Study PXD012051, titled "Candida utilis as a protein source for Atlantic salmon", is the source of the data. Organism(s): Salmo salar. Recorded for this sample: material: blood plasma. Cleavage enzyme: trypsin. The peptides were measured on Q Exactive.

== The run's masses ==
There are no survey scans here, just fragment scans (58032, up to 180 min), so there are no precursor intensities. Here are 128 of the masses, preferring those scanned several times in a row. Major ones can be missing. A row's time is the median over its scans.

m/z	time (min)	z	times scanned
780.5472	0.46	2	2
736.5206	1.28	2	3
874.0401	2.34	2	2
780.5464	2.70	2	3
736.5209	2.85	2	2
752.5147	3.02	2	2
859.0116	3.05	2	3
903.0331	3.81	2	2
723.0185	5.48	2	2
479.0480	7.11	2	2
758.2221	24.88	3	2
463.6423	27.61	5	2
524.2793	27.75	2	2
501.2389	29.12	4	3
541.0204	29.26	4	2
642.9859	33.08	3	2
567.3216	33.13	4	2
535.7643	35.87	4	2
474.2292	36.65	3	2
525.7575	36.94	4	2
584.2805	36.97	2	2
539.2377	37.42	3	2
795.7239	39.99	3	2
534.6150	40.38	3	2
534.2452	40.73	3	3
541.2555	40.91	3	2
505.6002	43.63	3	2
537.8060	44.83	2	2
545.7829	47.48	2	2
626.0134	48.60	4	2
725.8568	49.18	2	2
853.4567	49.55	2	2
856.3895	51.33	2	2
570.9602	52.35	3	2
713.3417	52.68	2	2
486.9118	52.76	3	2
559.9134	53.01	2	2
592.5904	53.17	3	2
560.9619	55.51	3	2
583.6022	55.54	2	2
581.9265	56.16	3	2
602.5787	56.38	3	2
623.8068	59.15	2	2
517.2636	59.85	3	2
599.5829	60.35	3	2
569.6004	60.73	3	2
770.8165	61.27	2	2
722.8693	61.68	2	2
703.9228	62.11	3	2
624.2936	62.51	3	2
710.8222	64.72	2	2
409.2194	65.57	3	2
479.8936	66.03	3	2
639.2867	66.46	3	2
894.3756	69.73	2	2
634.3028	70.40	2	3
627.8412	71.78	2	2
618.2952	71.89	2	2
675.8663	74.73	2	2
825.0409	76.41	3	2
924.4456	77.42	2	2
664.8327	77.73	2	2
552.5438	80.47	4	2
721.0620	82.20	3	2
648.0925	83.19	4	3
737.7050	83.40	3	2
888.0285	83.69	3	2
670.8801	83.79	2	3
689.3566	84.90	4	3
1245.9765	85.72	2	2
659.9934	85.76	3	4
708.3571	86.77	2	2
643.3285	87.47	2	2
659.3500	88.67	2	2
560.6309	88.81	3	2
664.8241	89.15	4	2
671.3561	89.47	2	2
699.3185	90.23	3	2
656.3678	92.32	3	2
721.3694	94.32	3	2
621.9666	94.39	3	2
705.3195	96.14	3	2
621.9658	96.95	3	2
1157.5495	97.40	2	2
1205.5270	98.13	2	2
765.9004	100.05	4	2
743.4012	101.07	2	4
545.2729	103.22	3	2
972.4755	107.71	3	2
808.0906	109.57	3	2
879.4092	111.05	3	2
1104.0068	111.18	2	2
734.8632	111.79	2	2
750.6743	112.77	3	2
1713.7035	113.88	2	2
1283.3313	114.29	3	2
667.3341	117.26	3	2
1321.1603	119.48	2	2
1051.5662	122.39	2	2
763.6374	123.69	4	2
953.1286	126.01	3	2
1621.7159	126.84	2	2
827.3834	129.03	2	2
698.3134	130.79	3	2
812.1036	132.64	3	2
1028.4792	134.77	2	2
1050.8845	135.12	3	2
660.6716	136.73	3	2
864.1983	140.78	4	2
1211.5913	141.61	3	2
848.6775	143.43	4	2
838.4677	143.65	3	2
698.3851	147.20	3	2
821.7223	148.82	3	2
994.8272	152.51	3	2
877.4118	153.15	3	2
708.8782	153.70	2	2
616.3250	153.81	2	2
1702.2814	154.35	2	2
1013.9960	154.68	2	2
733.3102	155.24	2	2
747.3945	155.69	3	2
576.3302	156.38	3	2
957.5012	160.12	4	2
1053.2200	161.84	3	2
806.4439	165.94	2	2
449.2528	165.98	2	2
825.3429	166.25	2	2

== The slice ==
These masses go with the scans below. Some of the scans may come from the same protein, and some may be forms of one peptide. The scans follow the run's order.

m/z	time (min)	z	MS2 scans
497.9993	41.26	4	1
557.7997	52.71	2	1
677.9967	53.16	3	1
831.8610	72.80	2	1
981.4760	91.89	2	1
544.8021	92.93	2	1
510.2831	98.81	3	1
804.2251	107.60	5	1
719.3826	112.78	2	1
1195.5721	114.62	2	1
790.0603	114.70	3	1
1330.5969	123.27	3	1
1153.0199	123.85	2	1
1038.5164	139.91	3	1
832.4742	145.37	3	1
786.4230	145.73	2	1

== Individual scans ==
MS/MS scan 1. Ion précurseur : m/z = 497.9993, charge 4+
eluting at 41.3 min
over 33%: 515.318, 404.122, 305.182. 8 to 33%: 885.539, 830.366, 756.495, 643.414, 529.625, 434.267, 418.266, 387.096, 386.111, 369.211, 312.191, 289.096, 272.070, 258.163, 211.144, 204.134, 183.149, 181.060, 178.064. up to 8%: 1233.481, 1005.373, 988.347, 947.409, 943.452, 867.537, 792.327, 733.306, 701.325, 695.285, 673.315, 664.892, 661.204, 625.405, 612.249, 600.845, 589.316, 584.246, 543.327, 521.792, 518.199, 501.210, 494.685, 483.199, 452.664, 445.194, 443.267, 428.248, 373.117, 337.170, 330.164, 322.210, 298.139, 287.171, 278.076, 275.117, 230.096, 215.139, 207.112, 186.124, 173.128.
Proposed peptide: C[+57.0215]QDPC[+57.0215]KDTVEIKPITGK
ID confidence: 99%
Also possible: n/a
Source protein: Fibrinogen gamma chain (fgg, A0A1S3RF10)
Peaks accounted for: 183.15: int PI-CO, 186.12: y2-H2O+, 204.13: y2+, 211.14: int PI, 215.14: int IT, 258.16: y5++, 272.07: b2-NH3+, 287.17: y3-H2O+, 289.10: b2+, 305.18: y3+, 312.19: int PIT, 322.21: y6++, 330.16: int TVE, 369.21: int PITG, 373.12: int DPC[+57.0215], 386.11: b3-H2O+, 387.10: b3-NH3+, 404.12: b3+, 418.27: y4+, 434.27: y8-H2O++, 445.19: int DTVE, 452.66: b7++, 501.21: int DPC[+57.0215]K, 515.32: y5+, 543.33: y10++, 600.85: y11++, 625.41: y6-H2O+, 643.41: y6+, 661.20: b5+, 664.89: y12++, 701.33: int PC[+57.0215]KDTV, 756.50: y7+, 867.54: y8-H2O+, 885.54: y8+, 988.35: b8-NH3+, 1005.37: b8+, 1233.48: b10+

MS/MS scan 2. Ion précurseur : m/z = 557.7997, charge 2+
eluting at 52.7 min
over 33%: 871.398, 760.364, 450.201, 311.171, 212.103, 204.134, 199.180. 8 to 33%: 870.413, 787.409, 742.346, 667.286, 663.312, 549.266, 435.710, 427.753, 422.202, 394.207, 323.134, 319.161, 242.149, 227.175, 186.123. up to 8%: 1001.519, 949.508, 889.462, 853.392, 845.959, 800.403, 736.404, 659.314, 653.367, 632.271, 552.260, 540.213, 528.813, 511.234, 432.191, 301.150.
Proposed peptide: LQITWDNPK
ID confidence: 60%
Also possible: n/a
Source protein: Cytoplasmic dynein 2 heavy chain 1 (dync2h1, A0ABM3FBQ2), if the peptide is right
Peaks accounted for: 242.15: b2+, 659.31: y5+, 742.35: y6-H2O+, 760.36: y6+, 1001.52: y8+

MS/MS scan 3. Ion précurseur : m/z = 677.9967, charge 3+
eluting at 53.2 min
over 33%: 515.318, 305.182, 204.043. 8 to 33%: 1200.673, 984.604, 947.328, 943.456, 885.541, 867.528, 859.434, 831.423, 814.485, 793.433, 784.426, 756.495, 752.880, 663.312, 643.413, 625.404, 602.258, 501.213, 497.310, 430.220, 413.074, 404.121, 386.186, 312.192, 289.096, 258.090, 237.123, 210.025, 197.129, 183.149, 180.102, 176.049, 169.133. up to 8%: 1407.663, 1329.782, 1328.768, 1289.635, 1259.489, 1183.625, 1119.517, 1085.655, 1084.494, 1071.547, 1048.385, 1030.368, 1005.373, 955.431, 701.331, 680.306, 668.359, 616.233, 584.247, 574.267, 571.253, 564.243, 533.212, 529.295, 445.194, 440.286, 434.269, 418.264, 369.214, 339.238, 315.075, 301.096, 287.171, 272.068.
Compared with scan 1, this peptide measures about 43.00 Da heavier. Shared peaks include that scan's y3+, y4+, y5+, y6+, y7+ and y8+. Shifted by that mass: scan 1's b8+ to 1048.39.
Proposed peptide: [+43.0058]-C[+57.0215]QDPC[+57.0215]KDTVEIKPITGK
ID confidence: 55%
Also possible: n/a
Source protein: Fibrinogen gamma chain (fgg, A0A1S3RF10), if the peptide is right
Peaks accounted for: 176.05: a1+, 204.04: b1+, 258.09: int PC[+57.0215], 287.17: y3-H2O+, 305.18: y3+, 312.19: int PIT, 315.08: b2-NH3+, 339.24: int IKP, 369.21: int PITG, 386.19: int PC[+57.0215]K, 418.26: y4+, 434.27: y8-H2O++, 440.29: int KPIT, 445.19: int DTVE, 497.31: y5-H2O+, 501.21: int DPC[+57.0215]K, 515.32: y5+, 529.30: y14+++, 602.26: int PC[+57.0215]KDT, 625.40: y6-H2O+, 643.41: y6+, 701.33: int PC[+57.0215]KDTV, 756.50: y7+, 784.43: y14-H2O++, 793.43: y14++, 867.53: y8-H2O+, 885.54: y8+, 947.33: b7+, 984.60: y9+, 1030.37: b8-H2O+, 1048.39: b8+, 1085.66: y10+, 1200.67: y11+, 1328.77: y12+, 1329.78: y12+ isotope

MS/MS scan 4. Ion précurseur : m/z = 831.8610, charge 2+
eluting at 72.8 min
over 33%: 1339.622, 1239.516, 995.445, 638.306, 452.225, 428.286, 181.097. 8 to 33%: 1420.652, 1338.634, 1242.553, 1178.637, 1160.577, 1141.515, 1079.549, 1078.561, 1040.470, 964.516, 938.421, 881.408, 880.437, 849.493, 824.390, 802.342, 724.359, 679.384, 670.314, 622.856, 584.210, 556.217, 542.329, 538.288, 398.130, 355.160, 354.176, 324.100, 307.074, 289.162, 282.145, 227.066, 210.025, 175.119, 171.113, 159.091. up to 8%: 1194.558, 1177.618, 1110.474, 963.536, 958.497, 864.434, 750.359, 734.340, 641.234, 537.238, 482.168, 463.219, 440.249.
Proposed peptide: YC[+57.0215]PTTC[+57.0215]GVADYLN[+0.9840]K
ID confidence: 95%
Also possible: n/a
Source protein: Fibrinogen gamma chain (fgg, A0A1S3RF10)
Peaks accounted for: 324.10: b2+, 538.29: y4+, 670.31: y12++, 724.36: y6+, 880.44: y8+, 1040.47: y9+, 1141.52: y10+, 1242.55: y11+, 1339.62: y12+

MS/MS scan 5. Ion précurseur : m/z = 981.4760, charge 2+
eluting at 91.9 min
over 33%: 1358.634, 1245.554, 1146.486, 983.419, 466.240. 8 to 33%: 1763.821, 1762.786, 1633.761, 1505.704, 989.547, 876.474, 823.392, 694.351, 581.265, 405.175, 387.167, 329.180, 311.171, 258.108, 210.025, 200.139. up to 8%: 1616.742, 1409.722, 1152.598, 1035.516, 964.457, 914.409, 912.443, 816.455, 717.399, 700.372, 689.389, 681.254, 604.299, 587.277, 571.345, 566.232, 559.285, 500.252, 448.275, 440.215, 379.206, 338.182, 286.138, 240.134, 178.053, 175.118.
Proposed peptide: AKEQFLVYC[+57.0215]EIDSFGR
ID confidence: 99%
Also possible: n/a
Source protein: Fibrinogen gamma chain (fgg, A0A1S3RF10)
Peaks accounted for: 175.12: y1+, 200.14: b2+, 258.11: int EQ, 311.17: b3-H2O+, 329.18: b3+, 379.21: y3+, 387.17: int EQF-H2O, 405.18: int EQF, 440.22: b4-NH3+, 466.24: y4+, 581.27: y5+, 587.28: b5-NH3+, 604.30: b5+, 694.35: y6+, 700.37: b6-NH3+, 717.40: b6+, 816.46: b7+, 823.39: y7+, 983.42: y8+, 1146.49: y9+, 1245.55: y10+, 1358.63: y11+, 1505.70: y12+, 1616.74: y13-NH3+, 1633.76: y13+, 1762.79: y14+

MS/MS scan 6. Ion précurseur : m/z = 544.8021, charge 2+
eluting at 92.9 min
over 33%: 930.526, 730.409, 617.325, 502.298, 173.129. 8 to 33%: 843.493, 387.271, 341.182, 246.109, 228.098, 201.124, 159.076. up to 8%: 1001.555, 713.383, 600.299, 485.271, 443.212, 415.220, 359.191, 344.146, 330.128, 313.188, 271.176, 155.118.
Proposed peptide: SASILDDVLR
ID confidence: 99%
Also possible: n/a
Source protein: Fibrinogen gamma chain (fgg, A0A1S3RF10)
Peaks accounted for: 159.08: b2+, 173.13: int SI-CO, 201.12: int SI, 228.10: b3-H2O+, 246.11: b3+, 271.18: y2-NH3+, 330.13: int DDV, 341.18: b4-H2O+, 344.15: int LDD, 359.19: b4+, 387.27: y3+, 443.21: int LDDV, 485.27: y4-NH3+, 502.30: y4+, 600.30: y5-NH3+, 617.33: y5+, 713.38: y6-NH3+, 730.41: y6+, 843.49: y7+, 930.53: y8+, 1001.56: y9+

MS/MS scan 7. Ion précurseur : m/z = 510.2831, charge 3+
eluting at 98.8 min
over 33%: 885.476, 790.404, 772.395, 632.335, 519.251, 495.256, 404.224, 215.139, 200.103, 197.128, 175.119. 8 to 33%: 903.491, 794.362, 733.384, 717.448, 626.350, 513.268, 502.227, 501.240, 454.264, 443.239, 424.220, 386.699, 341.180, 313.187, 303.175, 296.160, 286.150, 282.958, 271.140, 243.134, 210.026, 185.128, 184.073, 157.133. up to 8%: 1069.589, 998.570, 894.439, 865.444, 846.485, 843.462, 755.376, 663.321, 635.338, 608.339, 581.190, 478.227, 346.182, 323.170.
Proposed peptide: EIAQALLGTLDTQR
ID confidence: 99%
Also possible: n/a
Source protein: N-acetylmuramoyl-L-alanine amidase (LOC106564993, A0A1S3L7S4)
Peaks accounted for: 157.13: int IA-CO, 175.12: y1+, 185.13: int IA, 200.10: int AQ, 215.14: a2+, 243.13: b2+, 271.14: int AQA, 286.15: y2-NH3+, 296.16: b3-H2O+, 303.18: y2+, 313.19: int IAQ, 386.70: y7-H2O++, 404.22: y3+, 424.22: b4-H2O+, 443.24: y8-H2O++, 495.26: b5-H2O+, 501.24: y4-H2O+, 502.23: y4-NH3+, 513.27: b5+, 519.25: y4+, 608.34: y11++, 626.35: b6+, 632.34: y5+, 635.34: y12-NH3++, 733.38: y6+, 772.40: y7-H2O+, 790.40: y7+, 885.48: y8-H2O+, 903.49: y8+, 998.57: y9-H2O+

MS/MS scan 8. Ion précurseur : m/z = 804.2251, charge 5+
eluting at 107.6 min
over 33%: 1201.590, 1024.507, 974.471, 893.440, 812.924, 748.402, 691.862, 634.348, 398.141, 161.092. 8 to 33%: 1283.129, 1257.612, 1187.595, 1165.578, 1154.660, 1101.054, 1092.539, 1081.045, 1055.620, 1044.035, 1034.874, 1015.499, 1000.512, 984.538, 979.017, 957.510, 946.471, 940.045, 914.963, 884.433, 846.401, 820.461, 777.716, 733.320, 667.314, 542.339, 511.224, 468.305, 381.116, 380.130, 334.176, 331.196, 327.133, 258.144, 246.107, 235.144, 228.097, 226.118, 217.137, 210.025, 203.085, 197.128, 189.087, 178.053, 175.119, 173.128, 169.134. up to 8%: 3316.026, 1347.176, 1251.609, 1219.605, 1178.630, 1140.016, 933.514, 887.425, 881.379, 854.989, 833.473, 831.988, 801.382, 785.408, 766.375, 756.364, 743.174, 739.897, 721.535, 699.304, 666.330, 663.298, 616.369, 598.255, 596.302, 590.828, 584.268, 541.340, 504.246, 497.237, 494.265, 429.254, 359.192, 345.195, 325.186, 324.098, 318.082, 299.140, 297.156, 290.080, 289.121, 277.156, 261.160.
Proposed peptide: TSGLYYVKPLMAKEQ[+0.9840]FLVYC[+57.0215]EIDSFGRGFTVLQR
ID confidence: 45%
Also possible: TSGLYYVKPLMAKEQFLVYC[+57.0215]EIDSFGRGFTVLQR picked at isotope +1, 45%
Either deamidation, or the instrument picked a heavier isotope.
Source protein: a variant or close relative of Fibrinogen gamma chain (fgg, A0A1S3RF10)
Peaks accounted for (best match): 161.09: a2+, 175.12: y1+, 189.09: b2+, 228.10: b3-H2O+, 246.11: b3+, 258.14: int SGL, 331.20: a4+, 334.18: int GLY, 345.20: y9+++, 359.19: b4+, 497.24: int GLYY, 504.25: b5-H2O+, 590.83: y10++, 616.37: y5+, 634.35: y11++, 667.31: b6-H2O+, 691.86: y12++, 739.90: y13-NH3++, 748.40: y13++, 766.38: b7-H2O+, 812.92: y14++, 820.46: y7+, 884.43: y15-NH3++, 946.47: b24+++, 974.47: y16++, 1015.50: y17-NH3++, 1283.13: y21++, 1347.18: y22++

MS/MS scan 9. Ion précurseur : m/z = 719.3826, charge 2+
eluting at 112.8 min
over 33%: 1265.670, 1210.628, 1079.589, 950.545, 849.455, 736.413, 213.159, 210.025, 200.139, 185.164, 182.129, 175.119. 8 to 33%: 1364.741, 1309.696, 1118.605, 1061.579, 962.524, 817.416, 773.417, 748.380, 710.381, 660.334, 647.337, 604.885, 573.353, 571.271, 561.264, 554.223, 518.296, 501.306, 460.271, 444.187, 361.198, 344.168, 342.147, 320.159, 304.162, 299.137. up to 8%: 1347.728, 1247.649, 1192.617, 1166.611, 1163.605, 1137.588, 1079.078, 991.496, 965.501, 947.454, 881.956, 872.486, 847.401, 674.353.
Proposed peptide: QVMETLYLVWR
ID confidence: 99%
Also possible: n/a
Source protein: N-acetylmuramoyl-L-alanine amidase (LOC106564993, A0A1S3L7S4)
Peaks accounted for: 175.12: y1+, 200.14: a2+, 342.15: b3-NH3+, 344.17: y2-NH3+, 361.20: y2+, 460.27: y3+, 573.35: y4+, 710.38: precursor-H2O++, 736.41: y5+, 847.40: b7-H2O+, 950.55: y7+, 1061.58: y8-H2O+, 1079.59: y8+, 1192.62: y9-H2O+, 1210.63: y9+, 1309.70: y10+
Probably mixed in: IVTGTGYVVFGVITTENEKK, charge 3, m/z 719.06; its peaks: 213.16: b2+, 518.30: y4+, 647.34: y5+, 748.38: y6+, 1118.61: y10+, 1265.67: y11+, 1364.74: y12+

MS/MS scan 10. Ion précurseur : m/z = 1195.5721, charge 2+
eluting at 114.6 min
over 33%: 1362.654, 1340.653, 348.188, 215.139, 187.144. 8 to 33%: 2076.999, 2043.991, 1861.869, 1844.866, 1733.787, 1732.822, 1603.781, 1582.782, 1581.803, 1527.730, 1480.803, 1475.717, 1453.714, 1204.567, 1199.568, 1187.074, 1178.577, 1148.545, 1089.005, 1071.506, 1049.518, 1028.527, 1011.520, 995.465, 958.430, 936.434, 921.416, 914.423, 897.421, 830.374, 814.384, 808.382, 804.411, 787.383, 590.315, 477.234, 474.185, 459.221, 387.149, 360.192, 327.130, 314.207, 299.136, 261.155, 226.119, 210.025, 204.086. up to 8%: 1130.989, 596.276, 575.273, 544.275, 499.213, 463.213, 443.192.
Proposed peptide: no peptide assigned

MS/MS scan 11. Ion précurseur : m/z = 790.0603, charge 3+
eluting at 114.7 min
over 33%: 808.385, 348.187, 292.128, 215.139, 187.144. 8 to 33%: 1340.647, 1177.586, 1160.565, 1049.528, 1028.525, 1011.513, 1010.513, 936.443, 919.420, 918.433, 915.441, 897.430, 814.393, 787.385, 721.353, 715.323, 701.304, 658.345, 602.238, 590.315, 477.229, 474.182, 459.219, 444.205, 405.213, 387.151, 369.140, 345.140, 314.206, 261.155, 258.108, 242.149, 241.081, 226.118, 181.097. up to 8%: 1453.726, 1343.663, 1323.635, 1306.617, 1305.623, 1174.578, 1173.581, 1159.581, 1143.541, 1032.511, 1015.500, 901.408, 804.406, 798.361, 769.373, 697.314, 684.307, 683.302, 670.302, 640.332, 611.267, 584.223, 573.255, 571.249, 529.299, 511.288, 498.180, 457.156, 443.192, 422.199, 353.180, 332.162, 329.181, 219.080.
Proposed peptide: TIVSQEEQIYQLQSMLESNK
ID confidence: 99%
Also possible: n/a
Source protein: Fibrinogen gamma chain (fgg, A0A1S3RF10)
Peaks accounted for: 187.14: a2+, 215.14: b2+, 219.08: int SM, 242.15: int QI, 258.11: int QE, 261.16: y2+, 292.13: int YQ, 314.21: b3+, 329.18: int LQS, 332.16: int SML, 345.14: int SQE, 348.19: y3+, 369.14: int QEE-H2O, 387.15: int QEE, 405.21: int QIY, 444.21: int VSQE, 459.22: y4-H2O+, 474.18: int SQEE, 477.23: y4+, 511.29: b5-H2O+, 529.30: b5+, 590.32: y5+, 640.33: b6-H2O+, 658.35: b6+, 721.35: y6+, 769.37: b7-H2O+, 787.39: b7+, 808.39: y7+, 897.43: b8-H2O+, 915.44: b8+, 918.43: y8-H2O+, 919.42: y8-NH3+, 936.44: y8+, 1010.51: b9-H2O+, 1011.51: b9-H2O+ isotope, 1028.53: b9+, 1049.53: y9+, 1159.58: y10-H2O+, 1160.57: y10-NH3+, 1173.58: b10-H2O+, 1174.58: b10-H2O+ isotope, 1177.59: y10+, 1340.65: y11+, 1453.73: y12+

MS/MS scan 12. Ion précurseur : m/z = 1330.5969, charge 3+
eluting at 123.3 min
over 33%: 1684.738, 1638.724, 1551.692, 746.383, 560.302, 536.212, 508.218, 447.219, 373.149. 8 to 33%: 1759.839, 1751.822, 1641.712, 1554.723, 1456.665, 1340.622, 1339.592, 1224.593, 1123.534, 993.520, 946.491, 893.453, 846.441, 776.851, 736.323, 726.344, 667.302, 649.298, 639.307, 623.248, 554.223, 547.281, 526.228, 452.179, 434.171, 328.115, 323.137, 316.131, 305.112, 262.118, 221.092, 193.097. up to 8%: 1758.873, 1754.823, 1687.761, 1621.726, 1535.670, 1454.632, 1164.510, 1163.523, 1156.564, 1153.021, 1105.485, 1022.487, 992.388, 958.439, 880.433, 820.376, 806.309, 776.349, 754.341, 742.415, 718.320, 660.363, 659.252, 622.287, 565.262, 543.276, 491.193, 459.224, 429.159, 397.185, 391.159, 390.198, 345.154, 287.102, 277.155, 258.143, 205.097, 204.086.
Proposed peptide: DGSVDFN[+0.9840]KDWVQYKEGFGYLSPDDTTEFWLGNEK picked at isotope +2
ID confidence: 40%
Also possible: DGSVDFNKDWVQ[+0.9840]YKEGFGYLSPDDTTEFWLGNEK picked at isotope +2, 30%; DGSVDFNKDWVQYKEGFGYLSPDDTTEFWLGNEK picked at isotope +3, 20%
Either deamidation, or the instrument picked a heavier isotope.
Source protein: a variant or close relative of Fibrinogen gamma chain (fgg, A0A1S3RF10)
Peaks accounted for (best match): 258.14: y2-H2O+, 262.12: int GFG, 328.12: int PDD, 390.20: y3+, 391.16: int EGFG, 429.16: int PDDT, 447.22: y4+, 543.28: y5-NH3+, 560.30: y5+, 659.25: int PDDTTE, 746.38: y6+, 776.35: y13++, 776.85: y13++ isotope, 893.45: y7+, 1022.49: y8+, 1123.53: y9+, 1153.02: y20++, 1224.59: y10+, 1339.59: y11+, 1454.63: y12+, 1551.69: y13+, 1621.73: b28++, 1638.72: y14+, 1751.82: y15+

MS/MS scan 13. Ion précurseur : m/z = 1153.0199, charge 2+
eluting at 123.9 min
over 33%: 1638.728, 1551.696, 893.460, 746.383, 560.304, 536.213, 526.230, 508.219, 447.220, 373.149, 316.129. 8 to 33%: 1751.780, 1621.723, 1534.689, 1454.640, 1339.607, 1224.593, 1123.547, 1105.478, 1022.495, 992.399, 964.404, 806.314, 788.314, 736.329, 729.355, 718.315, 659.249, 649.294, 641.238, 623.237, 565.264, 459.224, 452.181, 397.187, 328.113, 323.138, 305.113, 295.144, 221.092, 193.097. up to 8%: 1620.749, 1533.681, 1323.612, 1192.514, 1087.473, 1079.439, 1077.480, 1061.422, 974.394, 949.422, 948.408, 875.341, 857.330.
Proposed peptide: EGFGYLSPDDTTEFWLGNEK
ID confidence: 99%
Also possible: n/a
Source protein: Fibrinogen gamma chain (fgg, A0A1S3RF10)
Peaks accounted for: 193.10: int GY-CO, 221.09: int GY, 316.13: b3-H2O+, 328.11: int PDD, 373.15: b4-H2O+, 447.22: y4+, 536.21: b5-H2O+, 560.30: y5+, 649.29: b6-H2O+, 659.25: int PDDTTE, 729.36: y6-NH3+, 736.33: b7-H2O+, 746.38: y6+, 893.46: y7+, 948.41: b9-H2O+, 949.42: y16-NH3++, 1022.50: y8+, 1123.55: y9+, 1224.59: y10+, 1339.61: y11+, 1454.64: y12+, 1533.68: y13-H2O+, 1534.69: y13-H2O+ isotope, 1551.70: y13+, 1638.73: y14+

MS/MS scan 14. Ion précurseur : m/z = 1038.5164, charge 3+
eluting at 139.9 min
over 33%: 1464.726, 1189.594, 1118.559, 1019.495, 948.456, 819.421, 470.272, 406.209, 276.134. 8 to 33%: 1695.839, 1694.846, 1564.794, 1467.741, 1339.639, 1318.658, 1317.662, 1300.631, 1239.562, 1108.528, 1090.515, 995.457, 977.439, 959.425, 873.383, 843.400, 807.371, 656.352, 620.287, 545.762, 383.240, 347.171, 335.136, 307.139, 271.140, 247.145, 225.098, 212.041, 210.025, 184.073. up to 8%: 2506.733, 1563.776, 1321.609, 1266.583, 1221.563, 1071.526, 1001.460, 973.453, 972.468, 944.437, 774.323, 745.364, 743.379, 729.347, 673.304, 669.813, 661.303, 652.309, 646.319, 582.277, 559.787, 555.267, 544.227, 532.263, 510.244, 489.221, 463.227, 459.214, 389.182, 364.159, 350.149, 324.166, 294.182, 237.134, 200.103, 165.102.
Proposed peptide: unidentified

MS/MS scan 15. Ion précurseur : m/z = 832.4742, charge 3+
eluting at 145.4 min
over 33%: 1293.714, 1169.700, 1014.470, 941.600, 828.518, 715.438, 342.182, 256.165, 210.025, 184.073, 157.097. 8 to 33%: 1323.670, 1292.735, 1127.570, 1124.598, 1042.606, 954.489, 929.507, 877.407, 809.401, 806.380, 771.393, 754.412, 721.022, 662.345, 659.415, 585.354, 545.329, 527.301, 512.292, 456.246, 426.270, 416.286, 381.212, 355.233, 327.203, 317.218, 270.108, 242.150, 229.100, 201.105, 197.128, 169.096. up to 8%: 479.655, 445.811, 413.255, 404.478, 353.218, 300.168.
Proposed peptide: GVVLTQDGTTVAIAPMLLGIEVGLK
ID confidence: 90%
Also possible: n/a
Source protein: N-acetylmuramoyl-L-alanine amidase (LOC106564993, A0A1S3L7S4)
Peaks accounted for: 157.10: b2+, 169.10: int AP, 201.11: int PM-CO, 229.10: int PM, 256.17: b3+, 317.22: y3+, 342.18: int PML, 353.22: int AIAP, 355.23: int VAIA, 416.29: y4+, 512.29: int PMLLG, 545.33: y5+, 585.35: y11++, 715.44: y7+, 828.52: y8+, 941.60: y9+, 954.49: b10-H2O+, 1124.60: b12-H2O+, 1169.70: y11+

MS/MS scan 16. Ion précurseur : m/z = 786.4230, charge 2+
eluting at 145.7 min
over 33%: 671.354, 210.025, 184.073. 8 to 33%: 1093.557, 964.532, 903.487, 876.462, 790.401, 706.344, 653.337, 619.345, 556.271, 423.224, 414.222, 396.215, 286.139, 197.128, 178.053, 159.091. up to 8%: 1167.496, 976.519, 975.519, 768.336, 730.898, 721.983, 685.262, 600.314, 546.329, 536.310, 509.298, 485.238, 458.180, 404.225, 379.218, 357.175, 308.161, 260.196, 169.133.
Compared with scan 7, the neutral mass is about 43.00 Da heavier. Recurring here: scan 7's y3+, y7+ and y8+. Shifted by that mass: scan 7's b2+ to 286.14, b5+ to 556.27.
Proposed peptide: [+43.0058]-EIAQALLGTLDTQR
ID confidence: 90%
Also possible: n/a
Source protein: N-acetylmuramoyl-L-alanine amidase (LOC106564993, A0A1S3L7S4)
Peaks accounted for: 286.14: b2+, 357.18: b3+, 404.23: y3+, 485.24: b4+, 556.27: b5+, 790.40: y7+, 903.49: y8+

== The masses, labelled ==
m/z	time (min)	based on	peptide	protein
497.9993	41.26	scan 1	C[+57.0215]QDPC[+57.0215]KDTVEIKPITGK	fgg
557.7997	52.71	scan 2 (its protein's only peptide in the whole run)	LQITWDNPK (uncertain)	dync2h1, if the peptide is right (rests on one peptide)
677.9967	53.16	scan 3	[+43.0058]-C[+57.0215]QDPC[+57.0215]KDTVEIKPITGK (uncertain)	fgg, if the peptide is right
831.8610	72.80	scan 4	YC[+57.0215]PTTC[+57.0215]GVADYLN[+0.9840]K	fgg
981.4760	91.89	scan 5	AKEQFLVYC[+57.0215]EIDSFGR	fgg
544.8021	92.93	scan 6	SASILDDVLR	fgg
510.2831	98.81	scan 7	EIAQALLGTLDTQR	N-acetylmuramoyl-L-alanine amidase (A0A1S3L7S4)
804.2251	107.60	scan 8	TSGLYYVKPLMAKEQ[+0.9840]FLVYC[+57.0215]EIDSFGRGFTVLQR (uncertain)	a variant or close relative of fgg
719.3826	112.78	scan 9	QVMETLYLVWR	N-acetylmuramoyl-L-alanine amidase (A0A1S3L7S4)
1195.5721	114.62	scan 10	unassigned	-
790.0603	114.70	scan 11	TIVSQEEQIYQLQSMLESNK	fgg
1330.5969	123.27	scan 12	DGSVDFN[+0.9840]KDWVQYKEGFGYLSPDDTTEFWLGNEK picked at isotope +2 (uncertain)	a variant or close relative of fgg
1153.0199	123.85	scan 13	EGFGYLSPDDTTEFWLGNEK	fgg
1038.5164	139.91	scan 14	unassigned	-
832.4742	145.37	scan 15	GVVLTQDGTTVAIAPMLLGIEVGLK	N-acetylmuramoyl-L-alanine amidase (A0A1S3L7S4)
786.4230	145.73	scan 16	[+43.0058]-EIAQALLGTLDTQR	N-acetylmuramoyl-L-alanine amidase (A0A1S3L7S4)

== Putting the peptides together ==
- Scans 1, 4, 5, 6, 8, 11, 12 and 13: 8 peptides of Fibrinogen gamma chain (fgg, A0A1S3RF10) or of its close relatives. Scan 3 may belong here too.
- Scans 7, 9, 15 and 16: 3 peptides of N-acetylmuramoyl-L-alanine amidase (LOC106564993, A0A1S3L7S4). These scans cover residues 107-131 and 251-275 of its 482 residues.